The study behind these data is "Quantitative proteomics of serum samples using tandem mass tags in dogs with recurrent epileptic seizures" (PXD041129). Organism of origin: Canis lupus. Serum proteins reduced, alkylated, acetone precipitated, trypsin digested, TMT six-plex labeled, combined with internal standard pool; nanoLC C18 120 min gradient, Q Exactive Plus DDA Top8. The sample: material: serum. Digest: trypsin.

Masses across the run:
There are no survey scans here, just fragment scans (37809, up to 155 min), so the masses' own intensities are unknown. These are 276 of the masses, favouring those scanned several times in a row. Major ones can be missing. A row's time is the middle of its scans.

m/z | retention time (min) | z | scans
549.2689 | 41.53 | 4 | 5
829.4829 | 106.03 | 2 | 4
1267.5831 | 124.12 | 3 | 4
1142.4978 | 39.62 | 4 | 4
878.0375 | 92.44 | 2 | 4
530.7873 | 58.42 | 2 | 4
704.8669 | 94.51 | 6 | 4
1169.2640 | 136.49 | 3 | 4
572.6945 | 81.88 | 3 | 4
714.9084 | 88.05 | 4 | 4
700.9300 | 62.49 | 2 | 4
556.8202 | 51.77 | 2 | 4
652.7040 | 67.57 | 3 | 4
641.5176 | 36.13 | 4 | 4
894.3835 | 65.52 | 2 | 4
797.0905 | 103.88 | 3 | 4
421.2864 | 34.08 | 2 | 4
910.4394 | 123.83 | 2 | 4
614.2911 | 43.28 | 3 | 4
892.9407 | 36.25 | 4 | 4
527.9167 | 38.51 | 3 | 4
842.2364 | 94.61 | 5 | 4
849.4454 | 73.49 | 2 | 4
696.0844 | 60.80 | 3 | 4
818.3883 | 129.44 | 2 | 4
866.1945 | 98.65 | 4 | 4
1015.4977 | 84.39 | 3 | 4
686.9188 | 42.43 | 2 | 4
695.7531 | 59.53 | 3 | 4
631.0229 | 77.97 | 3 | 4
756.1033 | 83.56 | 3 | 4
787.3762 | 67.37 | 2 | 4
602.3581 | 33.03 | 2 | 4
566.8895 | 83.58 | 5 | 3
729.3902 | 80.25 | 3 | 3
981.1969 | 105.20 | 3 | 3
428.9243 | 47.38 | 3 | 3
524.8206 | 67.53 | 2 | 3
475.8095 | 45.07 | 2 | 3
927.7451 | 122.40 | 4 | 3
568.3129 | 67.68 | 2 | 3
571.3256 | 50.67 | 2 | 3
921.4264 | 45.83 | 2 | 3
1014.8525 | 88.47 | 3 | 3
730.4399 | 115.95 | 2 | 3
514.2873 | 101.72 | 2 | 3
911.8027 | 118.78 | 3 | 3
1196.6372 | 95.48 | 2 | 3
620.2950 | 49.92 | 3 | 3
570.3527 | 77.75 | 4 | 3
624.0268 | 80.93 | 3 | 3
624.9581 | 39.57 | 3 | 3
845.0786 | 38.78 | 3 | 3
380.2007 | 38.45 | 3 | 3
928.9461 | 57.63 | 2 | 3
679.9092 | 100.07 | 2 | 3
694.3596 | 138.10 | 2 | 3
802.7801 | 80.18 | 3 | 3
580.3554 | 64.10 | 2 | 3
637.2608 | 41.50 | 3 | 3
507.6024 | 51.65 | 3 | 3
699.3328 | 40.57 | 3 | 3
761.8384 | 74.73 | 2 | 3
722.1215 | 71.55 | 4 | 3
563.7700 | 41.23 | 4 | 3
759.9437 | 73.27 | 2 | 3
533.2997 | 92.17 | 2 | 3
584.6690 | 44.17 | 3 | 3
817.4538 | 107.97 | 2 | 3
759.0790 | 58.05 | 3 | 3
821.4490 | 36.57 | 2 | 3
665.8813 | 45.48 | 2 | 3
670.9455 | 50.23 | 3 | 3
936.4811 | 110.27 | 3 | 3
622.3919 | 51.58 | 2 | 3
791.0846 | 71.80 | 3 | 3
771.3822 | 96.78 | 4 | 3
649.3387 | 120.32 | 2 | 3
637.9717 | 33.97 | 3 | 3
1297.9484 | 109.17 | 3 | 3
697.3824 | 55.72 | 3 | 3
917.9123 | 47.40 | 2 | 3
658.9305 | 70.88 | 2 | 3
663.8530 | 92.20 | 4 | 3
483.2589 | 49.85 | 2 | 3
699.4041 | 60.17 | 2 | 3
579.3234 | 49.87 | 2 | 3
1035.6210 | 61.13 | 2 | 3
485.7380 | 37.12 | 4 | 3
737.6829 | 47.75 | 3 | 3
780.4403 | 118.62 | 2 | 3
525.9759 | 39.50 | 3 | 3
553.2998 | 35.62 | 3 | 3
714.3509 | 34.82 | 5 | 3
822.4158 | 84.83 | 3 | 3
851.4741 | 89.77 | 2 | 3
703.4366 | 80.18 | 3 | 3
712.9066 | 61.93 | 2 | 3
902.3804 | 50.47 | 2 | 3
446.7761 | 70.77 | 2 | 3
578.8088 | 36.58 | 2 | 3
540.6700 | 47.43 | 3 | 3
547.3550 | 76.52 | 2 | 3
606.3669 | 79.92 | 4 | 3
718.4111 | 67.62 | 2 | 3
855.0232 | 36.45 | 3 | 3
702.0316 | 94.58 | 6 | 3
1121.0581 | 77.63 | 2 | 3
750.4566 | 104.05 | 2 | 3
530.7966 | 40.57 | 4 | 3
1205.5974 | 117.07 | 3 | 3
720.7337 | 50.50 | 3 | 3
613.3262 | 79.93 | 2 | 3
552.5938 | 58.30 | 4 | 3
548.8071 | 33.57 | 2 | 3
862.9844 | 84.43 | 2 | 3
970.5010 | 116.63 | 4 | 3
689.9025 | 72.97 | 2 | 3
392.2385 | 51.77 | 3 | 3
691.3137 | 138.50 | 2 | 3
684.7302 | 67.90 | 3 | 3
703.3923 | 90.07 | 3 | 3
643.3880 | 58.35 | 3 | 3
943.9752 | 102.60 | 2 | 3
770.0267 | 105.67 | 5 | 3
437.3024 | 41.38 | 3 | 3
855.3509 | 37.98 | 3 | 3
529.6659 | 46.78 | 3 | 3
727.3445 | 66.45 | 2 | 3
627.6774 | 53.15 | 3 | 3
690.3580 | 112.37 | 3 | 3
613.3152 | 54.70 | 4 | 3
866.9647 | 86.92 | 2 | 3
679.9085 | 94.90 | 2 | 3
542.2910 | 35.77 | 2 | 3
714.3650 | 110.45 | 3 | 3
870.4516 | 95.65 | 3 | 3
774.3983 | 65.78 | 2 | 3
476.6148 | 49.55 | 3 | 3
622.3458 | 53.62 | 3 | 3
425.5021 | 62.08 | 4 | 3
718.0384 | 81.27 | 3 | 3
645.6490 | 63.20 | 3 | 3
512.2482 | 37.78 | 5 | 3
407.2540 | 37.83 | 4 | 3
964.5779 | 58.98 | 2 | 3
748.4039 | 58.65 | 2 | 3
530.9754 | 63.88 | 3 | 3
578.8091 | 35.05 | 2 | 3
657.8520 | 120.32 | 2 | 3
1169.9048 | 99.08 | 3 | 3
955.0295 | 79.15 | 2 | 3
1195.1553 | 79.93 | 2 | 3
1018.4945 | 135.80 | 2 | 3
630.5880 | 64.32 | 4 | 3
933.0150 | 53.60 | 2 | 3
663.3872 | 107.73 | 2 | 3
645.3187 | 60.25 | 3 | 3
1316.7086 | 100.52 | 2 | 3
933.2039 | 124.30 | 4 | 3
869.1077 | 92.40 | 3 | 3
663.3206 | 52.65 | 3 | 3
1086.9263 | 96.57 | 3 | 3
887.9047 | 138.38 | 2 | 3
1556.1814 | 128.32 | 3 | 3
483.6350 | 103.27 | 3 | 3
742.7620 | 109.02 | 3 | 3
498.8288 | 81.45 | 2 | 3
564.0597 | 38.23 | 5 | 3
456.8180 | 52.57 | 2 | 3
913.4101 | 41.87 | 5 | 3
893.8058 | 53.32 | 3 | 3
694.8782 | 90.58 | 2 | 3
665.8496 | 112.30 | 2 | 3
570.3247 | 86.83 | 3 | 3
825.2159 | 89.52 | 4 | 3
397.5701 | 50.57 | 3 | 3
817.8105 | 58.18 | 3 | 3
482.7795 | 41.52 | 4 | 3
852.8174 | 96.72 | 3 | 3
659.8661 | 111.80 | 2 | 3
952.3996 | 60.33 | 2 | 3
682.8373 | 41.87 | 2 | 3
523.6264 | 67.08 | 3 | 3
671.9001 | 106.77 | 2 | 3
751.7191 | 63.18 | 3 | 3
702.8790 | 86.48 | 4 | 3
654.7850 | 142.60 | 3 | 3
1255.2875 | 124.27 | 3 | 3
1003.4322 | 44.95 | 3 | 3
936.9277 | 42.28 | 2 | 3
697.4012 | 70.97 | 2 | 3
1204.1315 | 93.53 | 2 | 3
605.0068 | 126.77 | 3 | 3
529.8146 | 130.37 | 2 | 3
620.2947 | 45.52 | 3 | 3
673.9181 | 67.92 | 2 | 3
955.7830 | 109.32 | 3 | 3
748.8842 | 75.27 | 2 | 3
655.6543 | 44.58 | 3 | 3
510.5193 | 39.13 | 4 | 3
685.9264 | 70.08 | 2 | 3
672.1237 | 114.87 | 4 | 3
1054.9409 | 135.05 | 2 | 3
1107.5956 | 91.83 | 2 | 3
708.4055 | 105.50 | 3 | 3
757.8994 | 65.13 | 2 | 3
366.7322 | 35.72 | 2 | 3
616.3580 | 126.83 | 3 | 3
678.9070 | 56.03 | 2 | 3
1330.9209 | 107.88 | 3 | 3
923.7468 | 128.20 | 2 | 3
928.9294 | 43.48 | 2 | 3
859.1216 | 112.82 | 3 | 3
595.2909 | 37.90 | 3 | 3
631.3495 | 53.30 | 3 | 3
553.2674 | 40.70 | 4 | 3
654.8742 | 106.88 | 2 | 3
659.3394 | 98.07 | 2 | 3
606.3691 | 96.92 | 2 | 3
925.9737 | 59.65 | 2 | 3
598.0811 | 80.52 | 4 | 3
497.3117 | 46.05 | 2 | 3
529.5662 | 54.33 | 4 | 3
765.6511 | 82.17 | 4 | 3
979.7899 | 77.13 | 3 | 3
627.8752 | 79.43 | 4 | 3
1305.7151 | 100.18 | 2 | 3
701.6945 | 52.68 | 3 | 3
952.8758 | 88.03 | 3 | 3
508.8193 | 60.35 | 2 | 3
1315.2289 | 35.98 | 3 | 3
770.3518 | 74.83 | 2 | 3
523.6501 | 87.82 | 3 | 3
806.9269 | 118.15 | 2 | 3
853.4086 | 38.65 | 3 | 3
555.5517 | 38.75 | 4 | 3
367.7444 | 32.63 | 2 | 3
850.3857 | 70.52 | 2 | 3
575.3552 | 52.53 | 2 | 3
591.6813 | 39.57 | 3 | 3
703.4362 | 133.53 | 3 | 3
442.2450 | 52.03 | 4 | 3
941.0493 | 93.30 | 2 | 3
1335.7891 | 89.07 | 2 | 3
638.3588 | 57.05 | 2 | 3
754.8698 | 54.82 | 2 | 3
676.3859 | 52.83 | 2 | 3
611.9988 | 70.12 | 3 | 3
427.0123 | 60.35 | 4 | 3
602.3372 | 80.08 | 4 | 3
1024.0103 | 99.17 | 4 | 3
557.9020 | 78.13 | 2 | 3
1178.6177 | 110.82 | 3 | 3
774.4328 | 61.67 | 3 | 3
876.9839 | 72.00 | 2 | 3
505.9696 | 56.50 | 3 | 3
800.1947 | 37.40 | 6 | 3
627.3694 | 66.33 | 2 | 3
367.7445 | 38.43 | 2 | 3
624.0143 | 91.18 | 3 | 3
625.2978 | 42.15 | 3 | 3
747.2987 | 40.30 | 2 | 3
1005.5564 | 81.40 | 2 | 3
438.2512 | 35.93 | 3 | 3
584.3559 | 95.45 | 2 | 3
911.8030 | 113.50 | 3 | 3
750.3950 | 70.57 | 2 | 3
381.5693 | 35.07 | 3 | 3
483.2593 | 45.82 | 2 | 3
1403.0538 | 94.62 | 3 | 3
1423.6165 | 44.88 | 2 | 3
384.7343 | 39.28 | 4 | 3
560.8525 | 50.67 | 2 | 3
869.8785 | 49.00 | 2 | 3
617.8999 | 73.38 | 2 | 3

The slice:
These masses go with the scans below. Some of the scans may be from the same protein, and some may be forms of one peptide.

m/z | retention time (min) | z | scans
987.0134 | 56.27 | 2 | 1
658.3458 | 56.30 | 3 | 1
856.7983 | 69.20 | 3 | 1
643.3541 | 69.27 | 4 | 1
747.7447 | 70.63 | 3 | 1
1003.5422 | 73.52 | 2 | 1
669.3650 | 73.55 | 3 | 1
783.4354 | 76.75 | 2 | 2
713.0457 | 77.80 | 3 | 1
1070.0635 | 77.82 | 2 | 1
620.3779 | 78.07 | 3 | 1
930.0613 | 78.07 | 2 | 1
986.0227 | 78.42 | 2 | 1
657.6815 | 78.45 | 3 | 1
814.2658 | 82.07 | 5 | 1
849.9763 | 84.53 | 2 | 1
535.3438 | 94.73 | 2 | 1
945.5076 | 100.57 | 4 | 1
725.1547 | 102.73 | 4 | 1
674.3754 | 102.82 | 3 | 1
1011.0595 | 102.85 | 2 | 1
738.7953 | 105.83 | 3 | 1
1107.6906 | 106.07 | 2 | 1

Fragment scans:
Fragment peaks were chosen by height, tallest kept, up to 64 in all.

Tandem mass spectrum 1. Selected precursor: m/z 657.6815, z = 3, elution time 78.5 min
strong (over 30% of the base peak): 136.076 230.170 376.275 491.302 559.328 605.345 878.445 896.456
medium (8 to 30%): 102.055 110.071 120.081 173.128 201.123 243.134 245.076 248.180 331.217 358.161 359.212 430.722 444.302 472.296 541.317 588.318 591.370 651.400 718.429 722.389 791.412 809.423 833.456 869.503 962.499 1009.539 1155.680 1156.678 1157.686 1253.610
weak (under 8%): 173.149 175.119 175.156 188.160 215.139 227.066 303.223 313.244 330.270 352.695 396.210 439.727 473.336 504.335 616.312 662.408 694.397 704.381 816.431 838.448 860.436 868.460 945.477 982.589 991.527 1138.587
Possible peptides: {"[+229.1629]-ELSYSSLEDLNDK[+229.1629]": 0.99}
Peak annotations: E immonium = 102.055 | Y immonium = 136.076 | internal LS-CO = 173.128 | internal LS = 201.123 | internal LE-CO = 215.139 | internal ED-H2O = 227.066 | whole tag = 230.170 | internal LE = 243.134 | internal ED = 245.076 | a1 = 331.217 | internal LED = 358.161 | b1 = 359.212 | y1 = 376.275 | a2 = 444.302 | b2 = 472.296 | y2 = 491.302 | b3-H2O = 541.317 | b3 = 559.328 | y3-NH3 = 588.318 | y3 = 605.345 | a4 = 694.397 | b4-H2O = 704.381 | y4 = 718.429 | b4 = 722.389 | b5-H2O = 791.412 | b5 = 809.423 | y5-NH3 = 816.431 | y5 = 833.456 | a6 = 868.460 | b6-H2O = 878.445 | b6 = 896.456 | y6-NH3 = 945.477 | y6 = 962.499 | b7-H2O = 991.527 | b7 = 1009.539 | b8 = 1138.587 | b9 = 1253.610
Likely co-fragmented peptide: [+229.1629]-TIFAFQK[+229.1629], charge 2, m/z 656.90; its peaks: y2 = 504.335 | b3 = 591.370 | y3 = 651.400 | b4 = 662.408 | y5 = 869.503 | y6 = 982.589

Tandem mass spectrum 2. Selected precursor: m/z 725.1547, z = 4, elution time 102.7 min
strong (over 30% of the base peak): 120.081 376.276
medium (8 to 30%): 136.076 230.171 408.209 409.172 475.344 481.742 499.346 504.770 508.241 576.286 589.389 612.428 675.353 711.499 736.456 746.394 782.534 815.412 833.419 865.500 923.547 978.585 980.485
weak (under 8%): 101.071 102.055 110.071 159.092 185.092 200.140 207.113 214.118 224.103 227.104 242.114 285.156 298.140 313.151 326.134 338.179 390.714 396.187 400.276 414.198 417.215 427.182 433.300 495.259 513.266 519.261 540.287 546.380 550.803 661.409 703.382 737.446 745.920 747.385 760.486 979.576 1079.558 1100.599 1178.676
Possible peptides: {"[+229.1629]-SSDGVASFVVNLPSGATVLEFNVK[+229.1629] via the M+2 peak": 0.99}
Peak annotations: E immonium = 102.055 | F immonium = 120.081 | internal PS = 185.092 | internal VN = 214.118 | internal PSG-H2O = 224.103 | whole tag = 230.171 | internal PSG = 242.114 | internal PSGA = 313.151 | y1 = 376.276 | internal PSGAT = 414.198 | y2 = 475.344 | internal PSGATV = 513.266 | b3 = 519.261 | b4 = 576.286 | y3 = 589.389 | b5 = 675.353 | y4 = 736.456 | y12²⁺ = 745.920 | b6 = 746.394 | b7-H2O = 815.412 | b7 = 833.419 | y5 = 865.500 | y6 = 978.585 | b8 = 980.485 | b9 = 1079.558

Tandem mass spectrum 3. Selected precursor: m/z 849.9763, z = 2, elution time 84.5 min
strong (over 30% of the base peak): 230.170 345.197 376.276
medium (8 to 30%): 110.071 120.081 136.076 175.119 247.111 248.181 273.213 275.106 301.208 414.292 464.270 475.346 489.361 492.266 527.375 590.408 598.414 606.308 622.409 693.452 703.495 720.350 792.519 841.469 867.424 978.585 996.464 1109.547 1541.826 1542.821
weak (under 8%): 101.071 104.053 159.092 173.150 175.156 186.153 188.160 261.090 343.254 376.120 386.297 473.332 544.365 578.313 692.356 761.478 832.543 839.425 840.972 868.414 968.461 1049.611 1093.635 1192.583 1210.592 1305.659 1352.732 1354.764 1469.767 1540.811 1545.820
Possible peptides: {"[+229.1629]-DFNNFEITIK[+229.1629]": 0.99}
Peak annotations: F immonium = 120.081 | whole tag = 230.170 | b1 = 345.197 | y1 = 376.276 | a2 = 464.270 | y2 = 489.361 | b2 = 492.266 | a3 = 578.313 | y3 = 590.408 | b3 = 606.308 | a4 = 692.356 | y4 = 703.495 | b4 = 720.350 | y5 = 832.543 | a5 = 839.425 | p-H2O²⁺ = 840.972 | p-NH3²⁺ = 841.469 | b5 = 867.424 | b6 = 996.464 | y7 = 1093.635 | b7 = 1109.547 | b8-H2O = 1192.583 | b8 = 1210.592 | b9-H2O = 1305.659 | y9 = 1354.764

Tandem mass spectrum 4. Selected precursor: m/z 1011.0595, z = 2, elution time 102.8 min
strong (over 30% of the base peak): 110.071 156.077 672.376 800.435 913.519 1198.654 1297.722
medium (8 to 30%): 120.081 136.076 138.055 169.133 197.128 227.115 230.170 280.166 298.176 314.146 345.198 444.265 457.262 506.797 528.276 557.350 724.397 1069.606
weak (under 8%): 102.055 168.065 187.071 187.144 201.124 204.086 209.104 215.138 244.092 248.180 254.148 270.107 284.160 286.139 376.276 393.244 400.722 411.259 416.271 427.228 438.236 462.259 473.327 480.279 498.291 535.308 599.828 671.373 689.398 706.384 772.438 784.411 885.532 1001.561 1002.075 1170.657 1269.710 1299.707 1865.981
Possible peptides: {"[+229.1629]-DVLDQLVGEVPVTLSAH": 0.99}
Peak annotations: E immonium = 102.055 | H immonium = 110.071 | y1 = 156.077 | internal VP-CO = 169.133 | internal GE = 187.071 | internal TL-CO = 187.144 | internal VP = 197.128 | internal VT = 201.124 | y2-H2O = 209.104 | internal TL = 215.138 | y2 = 227.115 | whole tag = 230.170 | internal DQ = 244.092 | internal PVT-H2O = 280.166 | internal VGE = 286.139 | internal PVT = 298.176 | y3 = 314.146 | b1 = 345.198 | internal PVTL = 411.259 | a2 = 416.271 | y4 = 427.228 | b2 = 444.265 | internal PVTLS = 498.291 | y5 = 528.276 | b3 = 557.350 | b4 = 672.376 | y7-H2O = 706.384 | y7 = 724.397 | a5 = 772.438 | b5 = 800.435 | b6 = 913.519 | b8 = 1069.606 | a9 = 1170.657 | b9 = 1198.654 | b10 = 1297.722

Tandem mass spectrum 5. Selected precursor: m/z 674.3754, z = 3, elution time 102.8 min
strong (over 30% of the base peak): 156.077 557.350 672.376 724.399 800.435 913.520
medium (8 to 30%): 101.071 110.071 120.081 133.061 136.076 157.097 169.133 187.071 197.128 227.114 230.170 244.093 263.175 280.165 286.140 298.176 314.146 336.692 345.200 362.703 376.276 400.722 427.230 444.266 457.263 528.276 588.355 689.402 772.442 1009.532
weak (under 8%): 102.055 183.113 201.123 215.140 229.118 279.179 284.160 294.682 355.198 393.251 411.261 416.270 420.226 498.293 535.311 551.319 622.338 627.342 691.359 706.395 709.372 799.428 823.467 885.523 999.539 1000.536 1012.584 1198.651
The same neutral mass as scan 4, in a different charge state and at about the same time. Shared peaks include that scan's b6, b9, y1, y2, y3, y4, y5 and y7.
Possible peptides: {"[+229.1629]-DVLDQLVGEVPVTLSAH": 0.99}
Peak annotations: Q immonium = 101.071 | E immonium = 102.055 | H immonium = 110.071 | y1 = 156.077 | internal VG = 157.097 | internal VP-CO = 169.133 | internal VT-H2O = 183.113 | internal GE = 187.071 | internal VP = 197.128 | internal VT = 201.123 | internal TL = 215.140 | y2 = 227.114 | internal LD = 229.118 | whole tag = 230.170 | internal DQ = 244.093 | internal PVT-H2O = 280.165 | internal VGE = 286.140 | internal PVT = 298.176 | y3 = 314.146 | b1 = 345.200 | y7²⁺ = 362.703 | internal PVTL = 411.261 | a2 = 416.270 | y4 = 427.230 | b2 = 444.266 | internal PVTLS = 498.293 | y5 = 528.276 | b3 = 557.350 | y6 = 627.342 | b4 = 672.376 | y7-H2O = 706.395 | y7 = 724.399 | a5 = 772.442 | b5 = 800.435 | y8 = 823.467 | a6 = 885.523 | b6 = 913.520 | y10 = 1009.532 | b7 = 1012.584 | b9 = 1198.651

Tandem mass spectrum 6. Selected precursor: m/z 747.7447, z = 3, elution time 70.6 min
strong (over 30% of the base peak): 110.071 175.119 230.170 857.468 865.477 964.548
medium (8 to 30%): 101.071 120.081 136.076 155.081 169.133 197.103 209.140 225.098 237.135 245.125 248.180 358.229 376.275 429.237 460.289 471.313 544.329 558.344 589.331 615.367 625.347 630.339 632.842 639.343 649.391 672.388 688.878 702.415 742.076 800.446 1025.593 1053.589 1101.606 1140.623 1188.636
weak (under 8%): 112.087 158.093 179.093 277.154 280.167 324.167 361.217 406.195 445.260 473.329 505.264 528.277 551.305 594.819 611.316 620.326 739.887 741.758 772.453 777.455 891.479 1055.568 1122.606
Possible peptides: {"[+229.1629]-QLSGGQGPVSHVYLEVVSR": 0.99}
Peak annotations: Q immonium = 101.071 | H immonium = 110.071 | R-NH3 immonium = 112.087 | Y immonium = 136.076 | internal GP = 155.081 | y1-NH3 = 158.093 | y1 = 175.119 | internal SH-CO = 197.103 | internal HV-CO = 209.140 | internal SH = 225.098 | whole tag = 230.170 | internal HV = 237.135 | y2-NH3 = 245.125 | internal YL = 277.154 | internal VSH = 324.167 | b1 = 358.229 | y3 = 361.217 | internal YLE = 406.195 | y4 = 460.289 | b2 = 471.313 | internal VYLE = 505.264 | y9²⁺ = 551.305 | b3 = 558.344 | y5 = 589.331 | y10²⁺ = 594.819 | b4 = 615.367 | b11-H2O²⁺ = 630.339 | b11²⁺ = 639.343 | b5 = 672.388 | b12²⁺ = 688.878 | y6 = 702.415 | p-NH3³⁺ = 742.076 | a6 = 772.453 | b6 = 800.446 | b7 = 857.468 | y7 = 865.477 | b15²⁺ = 891.479 | y8 = 964.548 | a9 = 1025.593 | b9 = 1053.589 | y9 = 1101.606 | b10-H2O = 1122.606 | b10 = 1140.623 | y10 = 1188.636

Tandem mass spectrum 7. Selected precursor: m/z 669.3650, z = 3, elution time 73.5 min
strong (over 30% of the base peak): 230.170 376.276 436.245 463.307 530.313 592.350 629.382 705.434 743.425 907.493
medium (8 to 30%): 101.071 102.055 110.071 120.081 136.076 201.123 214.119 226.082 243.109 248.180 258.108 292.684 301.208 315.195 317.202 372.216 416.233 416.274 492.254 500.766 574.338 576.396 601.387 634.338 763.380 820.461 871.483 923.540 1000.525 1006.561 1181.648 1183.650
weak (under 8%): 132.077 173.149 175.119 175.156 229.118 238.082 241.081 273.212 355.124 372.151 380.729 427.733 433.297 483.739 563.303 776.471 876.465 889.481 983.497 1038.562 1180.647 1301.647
Possible peptides: {"[+229.1629]-SVNVNQEVSDLESK[+229.1629]": 0.99}
Peak annotations: Q immonium = 101.071 | E immonium = 102.055 | internal EV-CO = 201.123 | internal VN = 214.119 | internal EV = 229.118 | whole tag = 230.170 | internal NQ = 243.109 | internal QE = 258.108 | b1 = 317.202 | internal NQE = 372.151 | y1 = 376.276 | b2 = 416.274 | y2 = 463.307 | b3 = 530.313 | y3-H2O = 574.338 | y3 = 592.350 | a4 = 601.387 | b4 = 629.382 | y4 = 705.434 | b5 = 743.425 | y5 = 820.461 | b6 = 871.483 | y6-H2O = 889.481 | y6 = 907.493 | b7-NH3 = 983.497 | b7 = 1000.525 | y7 = 1006.561 | b10 = 1301.647

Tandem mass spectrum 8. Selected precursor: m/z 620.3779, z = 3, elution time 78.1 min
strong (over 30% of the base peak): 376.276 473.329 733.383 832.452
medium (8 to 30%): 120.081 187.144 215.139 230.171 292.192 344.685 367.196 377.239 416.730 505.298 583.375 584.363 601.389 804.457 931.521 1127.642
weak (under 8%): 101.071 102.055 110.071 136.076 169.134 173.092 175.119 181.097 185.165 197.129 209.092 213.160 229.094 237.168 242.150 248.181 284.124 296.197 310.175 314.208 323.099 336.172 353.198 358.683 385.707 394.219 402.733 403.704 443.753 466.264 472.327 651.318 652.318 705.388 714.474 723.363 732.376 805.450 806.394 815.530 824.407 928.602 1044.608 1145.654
Possible peptides: {"[+229.1629]-FQNNVVLTIQPK[+229.1629]": 0.99}
Peak annotations: Q immonium = 101.071 | F immonium = 120.081 | internal VL-CO = 185.165 | internal LT-CO = 187.144 | internal LT-H2O = 197.129 | internal VL = 213.160 | internal LT = 215.139 | internal NN = 229.094 | whole tag = 230.171 | y2²⁺ = 237.168 | internal IQ = 242.150 | internal VLT-H2O = 296.197 | internal VLT = 314.208 | y1 = 376.276 | b1 = 377.239 | y2 = 473.329 | b2 = 505.298 | y3-H2O = 583.375 | y3-NH3 = 584.363 | y3 = 601.389 | a4 = 705.388 | y4 = 714.474 | b4 = 733.383 | a5 = 804.457 | b5 = 832.452 | y6 = 928.602 | b6 = 931.521 | b7 = 1044.608 | b8-H2O = 1127.642 | b8 = 1145.654

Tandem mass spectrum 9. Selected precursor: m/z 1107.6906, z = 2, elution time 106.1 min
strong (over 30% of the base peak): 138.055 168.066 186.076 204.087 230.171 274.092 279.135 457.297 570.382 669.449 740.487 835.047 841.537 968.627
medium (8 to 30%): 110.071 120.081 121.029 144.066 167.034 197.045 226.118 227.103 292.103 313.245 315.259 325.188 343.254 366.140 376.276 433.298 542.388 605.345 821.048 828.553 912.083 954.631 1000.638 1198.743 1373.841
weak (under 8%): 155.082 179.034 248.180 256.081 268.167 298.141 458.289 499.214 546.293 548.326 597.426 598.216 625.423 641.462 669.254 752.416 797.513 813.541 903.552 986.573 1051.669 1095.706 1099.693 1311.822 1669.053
Possible peptides: {"[+229.1629]-LNLVATPLFLK[+229.1629]PGIPY": 0.99}
Peak annotations: F immonium = 120.081 | whole tag = 230.171 | internal PGI = 268.167 | y2 = 279.135 | a1 = 315.259 | b1 = 343.254 | b2 = 457.297 | a3 = 542.388 | y5 = 546.293 | b3 = 570.382 | internal LK[+229.1629]PG = 625.423 | b4 = 669.449 | b5 = 740.487 | a6 = 813.541 | internal PLFLK[+229.1629] = 828.553 | b11²⁺ = 835.047 | b6 = 841.537 | y6 = 903.552 | b13²⁺ = 912.083 | b14²⁺ = 968.627 | b8 = 1051.669 | b9 = 1198.743 | b10 = 1311.822 | y10 = 1373.841

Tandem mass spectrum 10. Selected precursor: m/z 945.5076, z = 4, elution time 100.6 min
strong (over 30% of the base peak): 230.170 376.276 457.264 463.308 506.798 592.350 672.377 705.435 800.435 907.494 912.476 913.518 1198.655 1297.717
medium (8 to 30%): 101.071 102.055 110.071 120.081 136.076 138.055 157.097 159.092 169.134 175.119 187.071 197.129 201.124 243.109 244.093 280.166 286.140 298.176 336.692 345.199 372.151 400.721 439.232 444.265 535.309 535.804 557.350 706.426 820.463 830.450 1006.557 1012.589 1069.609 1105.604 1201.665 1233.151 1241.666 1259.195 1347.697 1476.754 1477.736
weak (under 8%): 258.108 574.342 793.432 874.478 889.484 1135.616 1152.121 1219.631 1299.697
Compared with scan 4, the neutral mass is about 1757.90 Da heavier. The peaks in common include scan 4's b2, b3, b4, b5, b6, b8, b9 and b10.
Possible peptides: {"[+229.1629]-DVLDQLVGEVPVTLSAHSVNVNQEVSDLESK[+229.1629]": 0.99}
Peak annotations: Q immonium = 101.071 | E immonium = 102.055 | H immonium = 110.071 | internal VG = 157.097 | internal VP-CO = 169.134 | internal GE = 187.071 | internal VP = 197.129 | internal VT = 201.124 | whole tag = 230.170 | internal NQ = 243.109 | internal DQ = 244.093 | internal QE = 258.108 | internal PVT-H2O = 280.166 | internal VGE = 286.140 | internal PVT = 298.176 | b1 = 345.199 | internal NQE = 372.151 | y1 = 376.276 | b2 = 444.265 | y2 = 463.308 | b3 = 557.350 | y3-H2O = 574.342 | y3 = 592.350 | b4 = 672.377 | y4 = 705.435 | b5 = 800.435 | y5 = 820.463 | y6-H2O = 889.484 | y6 = 907.494 | b6 = 913.518 | y7 = 1006.557 | b7 = 1012.589 | b8 = 1069.609 | b20²⁺ = 1152.121 | b9 = 1198.655 | b21²⁺ = 1201.665 | y21-NH3²⁺ = 1233.151 | b10 = 1297.717

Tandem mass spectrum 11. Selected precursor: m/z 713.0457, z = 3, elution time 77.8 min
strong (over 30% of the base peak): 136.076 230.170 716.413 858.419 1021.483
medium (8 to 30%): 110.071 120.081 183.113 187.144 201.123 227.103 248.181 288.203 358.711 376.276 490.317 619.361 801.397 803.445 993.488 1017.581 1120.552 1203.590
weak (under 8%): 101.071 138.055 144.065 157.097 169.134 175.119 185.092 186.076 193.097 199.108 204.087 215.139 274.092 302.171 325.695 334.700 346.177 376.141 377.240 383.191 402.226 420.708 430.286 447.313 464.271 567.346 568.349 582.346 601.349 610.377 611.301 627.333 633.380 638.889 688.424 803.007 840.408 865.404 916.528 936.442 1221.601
Possible peptides: {"[+229.1629]-FSYSSGYVTLSPENK[+229.1629]": 0.99}
Peak annotations: F immonium = 120.081 | Y immonium = 136.076 | internal SP-CO = 157.097 | internal VT-H2O = 183.113 | internal SP = 185.092 | internal TL-CO = 187.144 | internal PE-CO = 199.108 | internal VT = 201.123 | internal TL = 215.139 | internal PE = 227.103 | whole tag = 230.170 | internal TLS = 302.171 | y4²⁺ = 358.711 | y1 = 376.276 | b1 = 377.240 | y5²⁺ = 402.226 | b2 = 464.271 | y2 = 490.317 | y3-H2O = 601.349 | y3 = 619.361 | b3 = 627.333 | y4 = 716.413 | b5 = 801.397 | y5 = 803.445 | b6-H2O = 840.408 | b6 = 858.419 | y6 = 916.528 | a7 = 993.488 | y7 = 1017.581 | b7 = 1021.483 | b8 = 1120.552 | b9-H2O = 1203.590 | b9 = 1221.601

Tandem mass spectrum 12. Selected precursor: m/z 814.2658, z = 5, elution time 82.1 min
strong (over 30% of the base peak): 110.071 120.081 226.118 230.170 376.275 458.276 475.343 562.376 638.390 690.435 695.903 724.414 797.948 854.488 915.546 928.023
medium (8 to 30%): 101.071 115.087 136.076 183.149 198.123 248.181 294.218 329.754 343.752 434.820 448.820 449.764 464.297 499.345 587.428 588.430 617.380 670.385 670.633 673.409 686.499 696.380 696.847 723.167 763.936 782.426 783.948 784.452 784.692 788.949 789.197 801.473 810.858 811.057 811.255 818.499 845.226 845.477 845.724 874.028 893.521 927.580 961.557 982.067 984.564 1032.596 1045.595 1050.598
Possible peptides: {"[+229.1629]-K[+229.1629]VPITYDN[+0.9840]GFLFIHTDK[+229.1629]PIYTPQQSVK[+229.1629]": 0.99}
Peak annotations: Q immonium = 101.071 | H immonium = 110.071 | F immonium = 120.081 | Y immonium = 136.076 | internal PQ-CO = 198.123 | internal PQ = 226.118 | whole tag = 230.170 | b1²⁺ = 294.218 | b2²⁺ = 343.752 | y1 = 376.275 | b4²⁺ = 448.820 | y6-NH3²⁺ = 449.764 | y6²⁺ = 458.276 | y2 = 475.343 | b5²⁺ = 499.345 | y3 = 562.376 | b1 = 587.428 | b7²⁺ = 638.390 | y4-NH3 = 673.409 | b2 = 686.499 | y4 = 690.435 | b8²⁺ = 695.903 | b9²⁺ = 724.414 | b10-H2O²⁺ = 788.949 | b10²⁺ = 797.948 | y5-NH3 = 801.473 | p-NH3⁵⁺ = 810.858 | p-NH3⁵⁺+i = 811.057 | p-NH3⁵⁺+2i = 811.255 | y5 = 818.499 | b11-H2O²⁺ = 845.477 | b11²⁺ = 854.488 | y11²⁺ = 874.028 | y6 = 915.546 | b12²⁺ = 928.023 | y13²⁺ = 982.067 | b13²⁺ = 984.564 | y14²⁺ = 1050.598

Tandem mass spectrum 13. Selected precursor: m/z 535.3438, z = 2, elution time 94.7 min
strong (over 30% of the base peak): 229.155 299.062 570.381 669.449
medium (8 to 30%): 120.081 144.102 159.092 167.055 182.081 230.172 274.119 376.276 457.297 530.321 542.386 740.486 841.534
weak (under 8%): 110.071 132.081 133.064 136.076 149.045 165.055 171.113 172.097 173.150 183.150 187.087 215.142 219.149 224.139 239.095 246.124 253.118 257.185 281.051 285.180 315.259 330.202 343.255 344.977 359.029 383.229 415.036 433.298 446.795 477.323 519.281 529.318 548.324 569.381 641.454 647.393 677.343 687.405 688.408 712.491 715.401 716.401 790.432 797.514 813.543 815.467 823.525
Compared with scan 9, this peptide measures about 1144.69 Da lighter. Recurring here: that scan's b1, b2, b3, b4, b5 and b6. Shifted by that mass: that scan's y10 to 229.155 (y2 here).
Possible peptides: {"[+229.1629]-LNLVATPL": 0.98}
Peak annotations: internal VA = 171.113 | y2 = 229.155 | whole tag = 230.172 | a1 = 315.259 | y3 = 330.202 | b1 = 343.255 | y4-H2O = 383.229 | b2 = 457.297 | a3 = 542.386 | b3 = 570.381 | a4 = 641.454 | b4 = 669.449 | a5 = 712.491 | b5 = 740.486 | a6 = 813.543 | b6-H2O = 823.525 | b6 = 841.534

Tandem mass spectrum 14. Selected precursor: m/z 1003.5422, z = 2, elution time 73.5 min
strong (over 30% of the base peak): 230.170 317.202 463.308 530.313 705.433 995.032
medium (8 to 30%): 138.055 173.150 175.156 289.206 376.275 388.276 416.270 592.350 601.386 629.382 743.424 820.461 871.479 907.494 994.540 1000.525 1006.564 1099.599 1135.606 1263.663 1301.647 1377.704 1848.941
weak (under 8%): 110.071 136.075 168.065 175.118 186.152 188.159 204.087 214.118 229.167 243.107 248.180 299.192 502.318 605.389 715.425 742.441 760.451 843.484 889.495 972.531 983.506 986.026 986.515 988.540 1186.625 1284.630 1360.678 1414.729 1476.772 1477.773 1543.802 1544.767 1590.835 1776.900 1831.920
Same neutral mass as scan 7, at another charge and at about the same time. Shared peaks include scan 7's b10, y1, y2, y3, y4, y5, y6 and y7.
Possible peptides: {"[+229.1629]-SVNVNQEVSDLESK[+229.1629]": 0.99}
Peak annotations: internal VN = 214.118 | whole tag = 230.170 | internal NQ = 243.107 | a1 = 289.206 | b1 = 317.202 | y1 = 376.275 | a2 = 388.276 | b2 = 416.270 | y2 = 463.308 | a3 = 502.318 | b3 = 530.313 | y3 = 592.350 | a4 = 601.386 | b4 = 629.382 | y4 = 705.433 | a5 = 715.425 | b5 = 743.424 | y5 = 820.461 | a6 = 843.484 | b6 = 871.479 | y6 = 907.494 | a7 = 972.531 | b7-NH3 = 983.506 | p-H2O²⁺ = 994.540 | p-NH3²⁺ = 995.032 | b7 = 1000.525 | y7 = 1006.564 | b8 = 1099.599 | y8 = 1135.606 | b9 = 1186.625 | y9 = 1263.663 | b10-NH3 = 1284.630 | b10 = 1301.647 | y10-NH3 = 1360.678 | y10 = 1377.704 | b11 = 1414.729 | y11 = 1476.772 | y11+i = 1477.773

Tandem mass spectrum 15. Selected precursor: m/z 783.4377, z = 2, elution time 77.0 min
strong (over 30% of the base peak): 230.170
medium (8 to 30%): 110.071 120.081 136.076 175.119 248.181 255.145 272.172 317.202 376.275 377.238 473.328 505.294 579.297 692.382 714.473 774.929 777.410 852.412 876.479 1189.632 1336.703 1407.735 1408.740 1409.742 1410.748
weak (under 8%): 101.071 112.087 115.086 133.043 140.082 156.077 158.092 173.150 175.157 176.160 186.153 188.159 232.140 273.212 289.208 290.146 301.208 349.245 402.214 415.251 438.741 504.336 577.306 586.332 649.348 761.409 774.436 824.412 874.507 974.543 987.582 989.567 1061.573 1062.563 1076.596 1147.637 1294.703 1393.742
Possible peptides: {"[+229.1629]-SFDLC[+57.0215]PLQK[+229.1629]": 0.90}
Peak annotations: Q immonium = 101.071 | F immonium = 120.081 | C(cam) immonium = 133.043 | whole tag = 230.170 | a1 = 289.208 | b1 = 317.202 | y1 = 376.275 | y2 = 504.336 | b3 = 579.297 | b4 = 692.382 | y4 = 714.473 | p-H2O²⁺ = 774.436 | p-NH3²⁺ = 774.929 | a5 = 824.412 | b5 = 852.412 | y5 = 874.507 | y6 = 987.582

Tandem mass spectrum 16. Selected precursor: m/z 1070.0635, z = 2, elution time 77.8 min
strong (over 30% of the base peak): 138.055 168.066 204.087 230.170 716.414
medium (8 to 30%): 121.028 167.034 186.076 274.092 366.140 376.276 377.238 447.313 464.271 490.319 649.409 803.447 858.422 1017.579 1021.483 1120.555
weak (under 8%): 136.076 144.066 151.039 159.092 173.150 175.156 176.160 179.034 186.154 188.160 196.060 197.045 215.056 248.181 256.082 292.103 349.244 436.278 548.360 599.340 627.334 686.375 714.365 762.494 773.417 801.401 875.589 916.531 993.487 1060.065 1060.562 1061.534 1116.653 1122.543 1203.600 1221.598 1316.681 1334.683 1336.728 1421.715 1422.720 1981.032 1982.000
Possible peptides: {"[+229.1629]-FSYSSGYVTLSPENK[+229.1629] via the M+2 peak": 0.99}
Peak annotations: Y immonium = 136.076 | whole tag = 230.170 | a1 = 349.244 | y1 = 376.276 | b1 = 377.238 | a2 = 436.278 | b2 = 464.271 | y2 = 490.319 | a3 = 599.340 | b3 = 627.334 | a4 = 686.375 | b4 = 714.365 | y4 = 716.414 | b5 = 801.401 | y5 = 803.447 | b6 = 858.422 | y6 = 916.531 | a7 = 993.487 | y7 = 1017.579 | b7 = 1021.483 | p-H2O²⁺ = 1060.065 | p-H2O²⁺+i = 1060.562 | y8 = 1116.653 | b8 = 1120.555 | b9-H2O = 1203.600 | b9 = 1221.598 | b10-H2O = 1316.681 | b10 = 1334.683 | y10 = 1336.728 | b11 = 1421.715 | b11+i = 1422.720

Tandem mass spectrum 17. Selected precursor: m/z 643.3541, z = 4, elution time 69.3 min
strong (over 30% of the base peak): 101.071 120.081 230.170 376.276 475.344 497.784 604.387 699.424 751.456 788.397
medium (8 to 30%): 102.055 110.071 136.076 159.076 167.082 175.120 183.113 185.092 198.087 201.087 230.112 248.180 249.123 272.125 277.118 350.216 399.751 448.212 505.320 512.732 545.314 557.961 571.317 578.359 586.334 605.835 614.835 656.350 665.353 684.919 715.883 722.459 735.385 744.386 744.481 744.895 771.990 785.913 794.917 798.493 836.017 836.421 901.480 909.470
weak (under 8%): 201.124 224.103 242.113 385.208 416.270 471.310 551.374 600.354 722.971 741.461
Possible peptides: {"[+229.1629]-YK[+229.1629]EDFSTTGTTQFEVK[+229.1629] via the M+2 peak": 0.99}
Peak annotations: Q immonium = 101.071 | E immonium = 102.055 | F immonium = 120.081 | Y immonium = 136.076 | internal TG = 159.076 | internal TQ = 230.112 | whole tag = 230.170 | internal FE-CO = 249.123 | internal FE = 277.118 | y1 = 376.276 | y2 = 475.344 | b4²⁺ = 497.784 | b5²⁺ = 571.317 | y3 = 604.387 | b6-H2O²⁺ = 605.835 | b6²⁺ = 614.835 | b7-H2O²⁺ = 656.350 | b7²⁺ = 665.353 | b8²⁺ = 715.883 | b9-H2O²⁺ = 735.385 | b9²⁺ = 744.386 | y4 = 751.456 | b10-H2O²⁺ = 785.913 | b10²⁺ = 794.917 | b12²⁺ = 909.470

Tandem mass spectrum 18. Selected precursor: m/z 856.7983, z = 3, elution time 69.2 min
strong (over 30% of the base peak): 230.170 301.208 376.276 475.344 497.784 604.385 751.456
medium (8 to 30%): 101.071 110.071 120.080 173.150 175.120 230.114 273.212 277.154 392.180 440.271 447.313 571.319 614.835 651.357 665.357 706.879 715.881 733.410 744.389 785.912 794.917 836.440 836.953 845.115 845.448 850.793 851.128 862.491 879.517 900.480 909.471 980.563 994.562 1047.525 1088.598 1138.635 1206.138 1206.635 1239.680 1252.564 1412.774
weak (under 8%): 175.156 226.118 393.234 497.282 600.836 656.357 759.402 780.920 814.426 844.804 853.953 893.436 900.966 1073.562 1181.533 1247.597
Possible peptides: {"[+229.1629]-YK[+229.1629]EDFSTTGTTQFEVK[+229.1629]": 0.99}
Peak annotations: Q immonium = 101.071 | F immonium = 120.080 | internal TQ = 230.114 | whole tag = 230.170 | y1 = 376.276 | b1 = 393.234 | b3²⁺ = 440.271 | y2 = 475.344 | b4²⁺ = 497.784 | b5²⁺ = 571.319 | y3 = 604.385 | b6²⁺ = 614.835 | b7-H2O²⁺ = 656.357 | b7²⁺ = 665.357 | b8-H2O²⁺ = 706.879 | b8²⁺ = 715.881 | b9²⁺ = 744.389 | y4 = 751.456 | b10-H2O²⁺ = 785.912 | b10²⁺ = 794.917 | b11-H2O²⁺ = 836.440 | b11²⁺ = 845.448 | p-H2O³⁺ = 850.793 | p-NH3³⁺ = 851.128 | b12²⁺ = 909.471 | y6 = 980.563 | b4 = 994.562 | b14²⁺ = 1047.525 | y8 = 1138.635 | y9 = 1239.680

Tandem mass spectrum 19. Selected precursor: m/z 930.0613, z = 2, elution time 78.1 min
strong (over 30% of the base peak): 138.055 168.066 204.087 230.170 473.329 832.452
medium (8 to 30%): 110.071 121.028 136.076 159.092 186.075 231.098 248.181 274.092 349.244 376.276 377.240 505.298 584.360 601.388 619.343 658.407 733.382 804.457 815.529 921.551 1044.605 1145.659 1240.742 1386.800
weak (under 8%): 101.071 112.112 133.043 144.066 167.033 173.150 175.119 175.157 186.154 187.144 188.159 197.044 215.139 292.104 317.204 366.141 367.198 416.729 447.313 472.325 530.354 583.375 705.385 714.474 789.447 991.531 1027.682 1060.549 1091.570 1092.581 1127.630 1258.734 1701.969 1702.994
Same neutral mass as scan 8, in a different charge state and at about the same time. Recurring here: scan 8's b4, b5, b7, b8, y1, y2, y3 and y4.
Possible peptides: {"[+229.1629]-FQNNVVLTIQPK[+229.1629]": 0.99}
Peak annotations: Q immonium = 101.071 | internal LT-CO = 187.144 | internal LT = 215.139 | whole tag = 230.170 | a1 = 349.244 | y1 = 376.276 | b1 = 377.240 | y2 = 473.329 | b2 = 505.298 | y3-H2O = 583.375 | y3-NH3 = 584.360 | y3 = 601.388 | b3 = 619.343 | a4 = 705.385 | y4 = 714.474 | b4 = 733.382 | a5 = 804.457 | y5 = 815.529 | b5 = 832.452 | p-NH3²⁺ = 921.551 | y7 = 1027.682 | b7 = 1044.605 | b8-H2O = 1127.630 | b8 = 1145.659 | b9-H2O = 1240.742 | b9 = 1258.734 | b10 = 1386.800

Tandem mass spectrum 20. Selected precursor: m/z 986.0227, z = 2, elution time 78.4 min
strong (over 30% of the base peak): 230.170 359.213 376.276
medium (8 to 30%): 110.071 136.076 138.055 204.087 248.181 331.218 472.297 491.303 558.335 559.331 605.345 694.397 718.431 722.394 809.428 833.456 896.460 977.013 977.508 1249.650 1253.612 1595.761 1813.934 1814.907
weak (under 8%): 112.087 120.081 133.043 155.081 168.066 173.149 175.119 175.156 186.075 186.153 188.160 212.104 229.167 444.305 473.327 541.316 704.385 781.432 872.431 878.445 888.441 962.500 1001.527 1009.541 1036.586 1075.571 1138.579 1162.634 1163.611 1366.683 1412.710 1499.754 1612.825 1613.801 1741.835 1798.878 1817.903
Same neutral mass as scan 1, at another charge and at about the same time. Recurring here: that scan's b8, b9, y1, y2, y3, y4, y5 and y6.
Possible peptides: {"[+229.1629]-ELSYSSLEDLNDK[+229.1629]": 0.99}
Peak annotations: Y immonium = 136.076 | whole tag = 230.170 | a1 = 331.218 | b1 = 359.213 | y1 = 376.276 | a2 = 444.305 | b2 = 472.297 | y2 = 491.303 | b3-H2O = 541.316 | b3 = 559.331 | y3 = 605.345 | a4 = 694.397 | b4-H2O = 704.385 | y4 = 718.431 | b4 = 722.394 | a5 = 781.432 | b5 = 809.428 | y5 = 833.456 | b6-H2O = 878.445 | b6 = 896.460 | y6 = 962.500 | p-H2O²⁺ = 977.013 | p-NH3²⁺ = 977.508 | b7 = 1009.541 | b8 = 1138.579 | y9 = 1249.650 | b9 = 1253.612 | b10 = 1366.683 | y10 = 1412.710 | y11 = 1499.754 | b12 = 1595.761 | y12 = 1612.825

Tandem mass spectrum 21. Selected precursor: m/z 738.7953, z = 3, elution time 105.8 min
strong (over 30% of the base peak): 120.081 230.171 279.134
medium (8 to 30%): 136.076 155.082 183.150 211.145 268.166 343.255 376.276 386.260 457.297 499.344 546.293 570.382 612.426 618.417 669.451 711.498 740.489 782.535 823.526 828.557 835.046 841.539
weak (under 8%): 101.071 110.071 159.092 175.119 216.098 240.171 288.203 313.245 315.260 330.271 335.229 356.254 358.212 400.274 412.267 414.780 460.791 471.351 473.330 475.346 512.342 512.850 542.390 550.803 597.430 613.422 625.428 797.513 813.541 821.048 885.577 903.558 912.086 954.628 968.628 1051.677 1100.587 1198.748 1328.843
Same neutral mass as scan 9, at another charge and at about the same time. Recurring here: scan 9's b8, b9, b11²⁺, b13²⁺, b14²⁺, y2, y5 and y6.
Possible peptides: {"[+229.1629]-LNLVATPLFLK[+229.1629]PGIPY": 0.99}
Peak annotations: F immonium = 120.081 | Y immonium = 136.076 | internal PG = 155.082 | internal PL-CO = 183.150 | internal PL = 211.145 | whole tag = 230.171 | internal PGI = 268.166 | y2 = 279.134 | a1 = 315.260 | b1 = 343.255 | internal PLF = 358.212 | b2 = 457.297 | internal LK[+229.1629] = 471.351 | internal K[+229.1629]PG = 512.342 | a3 = 542.390 | y5 = 546.293 | b3 = 570.382 | internal FLK[+229.1629] = 618.417 | internal LK[+229.1629]PG = 625.428 | b4 = 669.451 | b5 = 740.489 | a6 = 813.541 | b6-H2O = 823.526 | internal PLFLK[+229.1629] = 828.557 | b11²⁺ = 835.046 | b6 = 841.539 | y6 = 903.558 | b13²⁺ = 912.086 | b14²⁺ = 968.628 | b8 = 1051.677 | b9 = 1198.748

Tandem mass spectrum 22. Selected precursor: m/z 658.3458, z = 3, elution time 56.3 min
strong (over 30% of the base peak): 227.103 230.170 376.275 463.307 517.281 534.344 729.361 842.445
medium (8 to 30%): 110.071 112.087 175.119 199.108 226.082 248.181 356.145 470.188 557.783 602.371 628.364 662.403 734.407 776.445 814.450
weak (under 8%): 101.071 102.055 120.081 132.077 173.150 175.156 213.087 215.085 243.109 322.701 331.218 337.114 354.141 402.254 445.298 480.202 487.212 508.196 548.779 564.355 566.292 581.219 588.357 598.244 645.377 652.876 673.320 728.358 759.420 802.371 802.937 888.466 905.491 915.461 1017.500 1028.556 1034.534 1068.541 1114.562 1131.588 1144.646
Possible peptides: {"[+229.1629]-TADPDLPEENQASK[+229.1629]": 0.99}
Peak annotations: Q immonium = 101.071 | E immonium = 102.055 | internal PE-CO = 199.108 | internal DP = 213.087 | internal PE = 227.103 | whole tag = 230.170 | internal NQ = 243.109 | y4-H2O²⁺ = 322.701 | b1 = 331.218 | internal PEE = 356.145 | y1 = 376.275 | b2 = 402.254 | y2-H2O = 445.298 | y2 = 463.307 | internal PEEN = 470.188 | b3 = 517.281 | y3 = 534.344 | y8-NH3²⁺ = 557.783 | y8²⁺ = 566.292 | internal PEENQ = 598.244 | y4-NH3 = 645.377 | y4 = 662.403 | b5 = 729.361 | y5-NH3 = 759.420 | y5 = 776.445 | a6 = 814.450 | b6 = 842.445 | y6-NH3 = 888.466 | y6 = 905.491 | y7-NH3 = 1017.500 | y7 = 1034.534 | b8 = 1068.541 | y8-NH3 = 1114.562 | y8 = 1131.588

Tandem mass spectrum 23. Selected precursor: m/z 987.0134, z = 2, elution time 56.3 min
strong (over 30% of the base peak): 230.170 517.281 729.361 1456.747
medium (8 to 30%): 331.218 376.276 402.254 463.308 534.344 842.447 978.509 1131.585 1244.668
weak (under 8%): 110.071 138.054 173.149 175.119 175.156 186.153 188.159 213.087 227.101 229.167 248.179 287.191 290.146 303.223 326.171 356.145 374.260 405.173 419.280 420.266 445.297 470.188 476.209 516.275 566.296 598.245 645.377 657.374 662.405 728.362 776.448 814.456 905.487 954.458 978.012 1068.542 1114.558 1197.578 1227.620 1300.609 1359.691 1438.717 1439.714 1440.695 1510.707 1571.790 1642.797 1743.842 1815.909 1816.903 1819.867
The same neutral mass as scan 22, in a different charge state and at about the same time. The peaks in common include that scan's y1, y2, y3, y4, y5, y6, y8 and y8²⁺.
Possible peptides: {"[+229.1629]-TADPDLPEENQASK[+229.1629]": 0.99}
Peak annotations: internal DP = 213.087 | internal PE = 227.101 | whole tag = 230.170 | a1 = 303.223 | internal PDL = 326.171 | b1 = 331.218 | internal PEE = 356.145 | a2 = 374.260 | y1 = 376.276 | b2 = 402.254 | y2-H2O = 445.297 | y2 = 463.308 | internal PEEN = 470.188 | b3 = 517.281 | y3 = 534.344 | y8²⁺ = 566.296 | internal PEENQ = 598.245 | y4-NH3 = 645.377 | y4 = 662.405 | b5 = 729.361 | y5 = 776.448 | a6 = 814.456 | b6 = 842.447 | y6 = 905.487 | p-H2O²⁺ = 978.012 | p-NH3²⁺ = 978.509 | b8 = 1068.542 | y8-NH3 = 1114.558 | y8 = 1131.585 | b9 = 1197.578 | y9 = 1244.668 | y10 = 1359.691 | y11-NH3 = 1439.714 | y11 = 1456.747 | y13 = 1642.797

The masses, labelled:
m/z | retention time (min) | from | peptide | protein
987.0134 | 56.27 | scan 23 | [+229.1629]-TADPDLPEENQASK[+229.1629] | Complement C5 (A0A8I3NVC1)
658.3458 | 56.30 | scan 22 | [+229.1629]-TADPDLPEENQASK[+229.1629] | Complement C5 (A0A8I3NVC1)
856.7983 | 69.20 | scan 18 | [+229.1629]-YK[+229.1629]EDFSTTGTTQFEVK[+229.1629] | Complement C5 (A0A8I3NVC1)
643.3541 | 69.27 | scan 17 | [+229.1629]-YK[+229.1629]EDFSTTGTTQFEVK[+229.1629] via the M+2 peak | Complement C5 (A0A8I3NVC1)
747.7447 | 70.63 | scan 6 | [+229.1629]-QLSGGQGPVSHVYLEVVSR | Complement C5 (A0A8I3NVC1)
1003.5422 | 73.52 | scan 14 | [+229.1629]-SVNVNQEVSDLESK[+229.1629] | a variant or close relative of Complement C5 (A0A8I3NVC1)
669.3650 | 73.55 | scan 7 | [+229.1629]-SVNVNQEVSDLESK[+229.1629] | a variant or close relative of Complement C5 (A0A8I3NVC1)
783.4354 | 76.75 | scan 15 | [+229.1629]-SFDLC[+57.0215]PLQK[+229.1629] | a variant or close relative of Complement C5 (A0A8I3NVC1)
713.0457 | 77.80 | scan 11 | [+229.1629]-FSYSSGYVTLSPENK[+229.1629] | Complement C5 (A0A8I3NVC1)
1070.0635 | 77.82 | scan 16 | [+229.1629]-FSYSSGYVTLSPENK[+229.1629] via the M+2 peak | Complement C5 (A0A8I3NVC1)
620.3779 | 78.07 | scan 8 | [+229.1629]-FQNNVVLTIQPK[+229.1629] | Complement C5 (A0A8I3NVC1)
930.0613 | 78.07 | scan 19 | [+229.1629]-FQNNVVLTIQPK[+229.1629] | Complement C5 (A0A8I3NVC1)
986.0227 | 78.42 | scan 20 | [+229.1629]-ELSYSSLEDLNDK[+229.1629] | Complement C5 (A0A8I3NVC1)
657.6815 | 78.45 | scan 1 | [+229.1629]-ELSYSSLEDLNDK[+229.1629] | Complement C5 (A0A8I3NVC1)
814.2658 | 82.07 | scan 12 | [+229.1629]-K[+229.1629]VPITYDN[+0.9840]GFLFIHTDK[+229.1629]PIYTPQQSVK[+229.1629] | Complement C5 (A0A8I3NVC1)
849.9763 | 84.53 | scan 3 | [+229.1629]-DFNNFEITIK[+229.1629] | Complement C5 (A0A8I3NVC1)
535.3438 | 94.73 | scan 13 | [+229.1629]-LNLVATPL | Complement C5 (A0A8I3NVC1)
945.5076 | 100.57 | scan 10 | [+229.1629]-DVLDQLVGEVPVTLSAHSVNVNQEVSDLESK[+229.1629] | a variant or close relative of Complement C5 (A0A8I3NVC1)
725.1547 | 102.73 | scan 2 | [+229.1629]-SSDGVASFVVNLPSGATVLEFNVK[+229.1629] via the M+2 peak | Complement C5 (A0A8I3NVC1)
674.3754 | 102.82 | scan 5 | [+229.1629]-DVLDQLVGEVPVTLSAH | Complement C5 (A0A8I3NVC1)
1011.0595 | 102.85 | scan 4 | [+229.1629]-DVLDQLVGEVPVTLSAH | Complement C5 (A0A8I3NVC1)
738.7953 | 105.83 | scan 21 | [+229.1629]-LNLVATPLFLK[+229.1629]PGIPY | Complement C5 (A0A8I3NVC1)
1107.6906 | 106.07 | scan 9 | [+229.1629]-LNLVATPLFLK[+229.1629]PGIPY | Complement C5 (A0A8I3NVC1)

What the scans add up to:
- Scans 1, 2, 3, 4, 5, 6, 7, 8, 9, 10, 11, 12, 13, 14, 15, 16, 17, 18, 19, 20, 21, 22 and 23: 15 peptides of Complement C5 (C5, A0A8I3NVC1) or of its close relatives.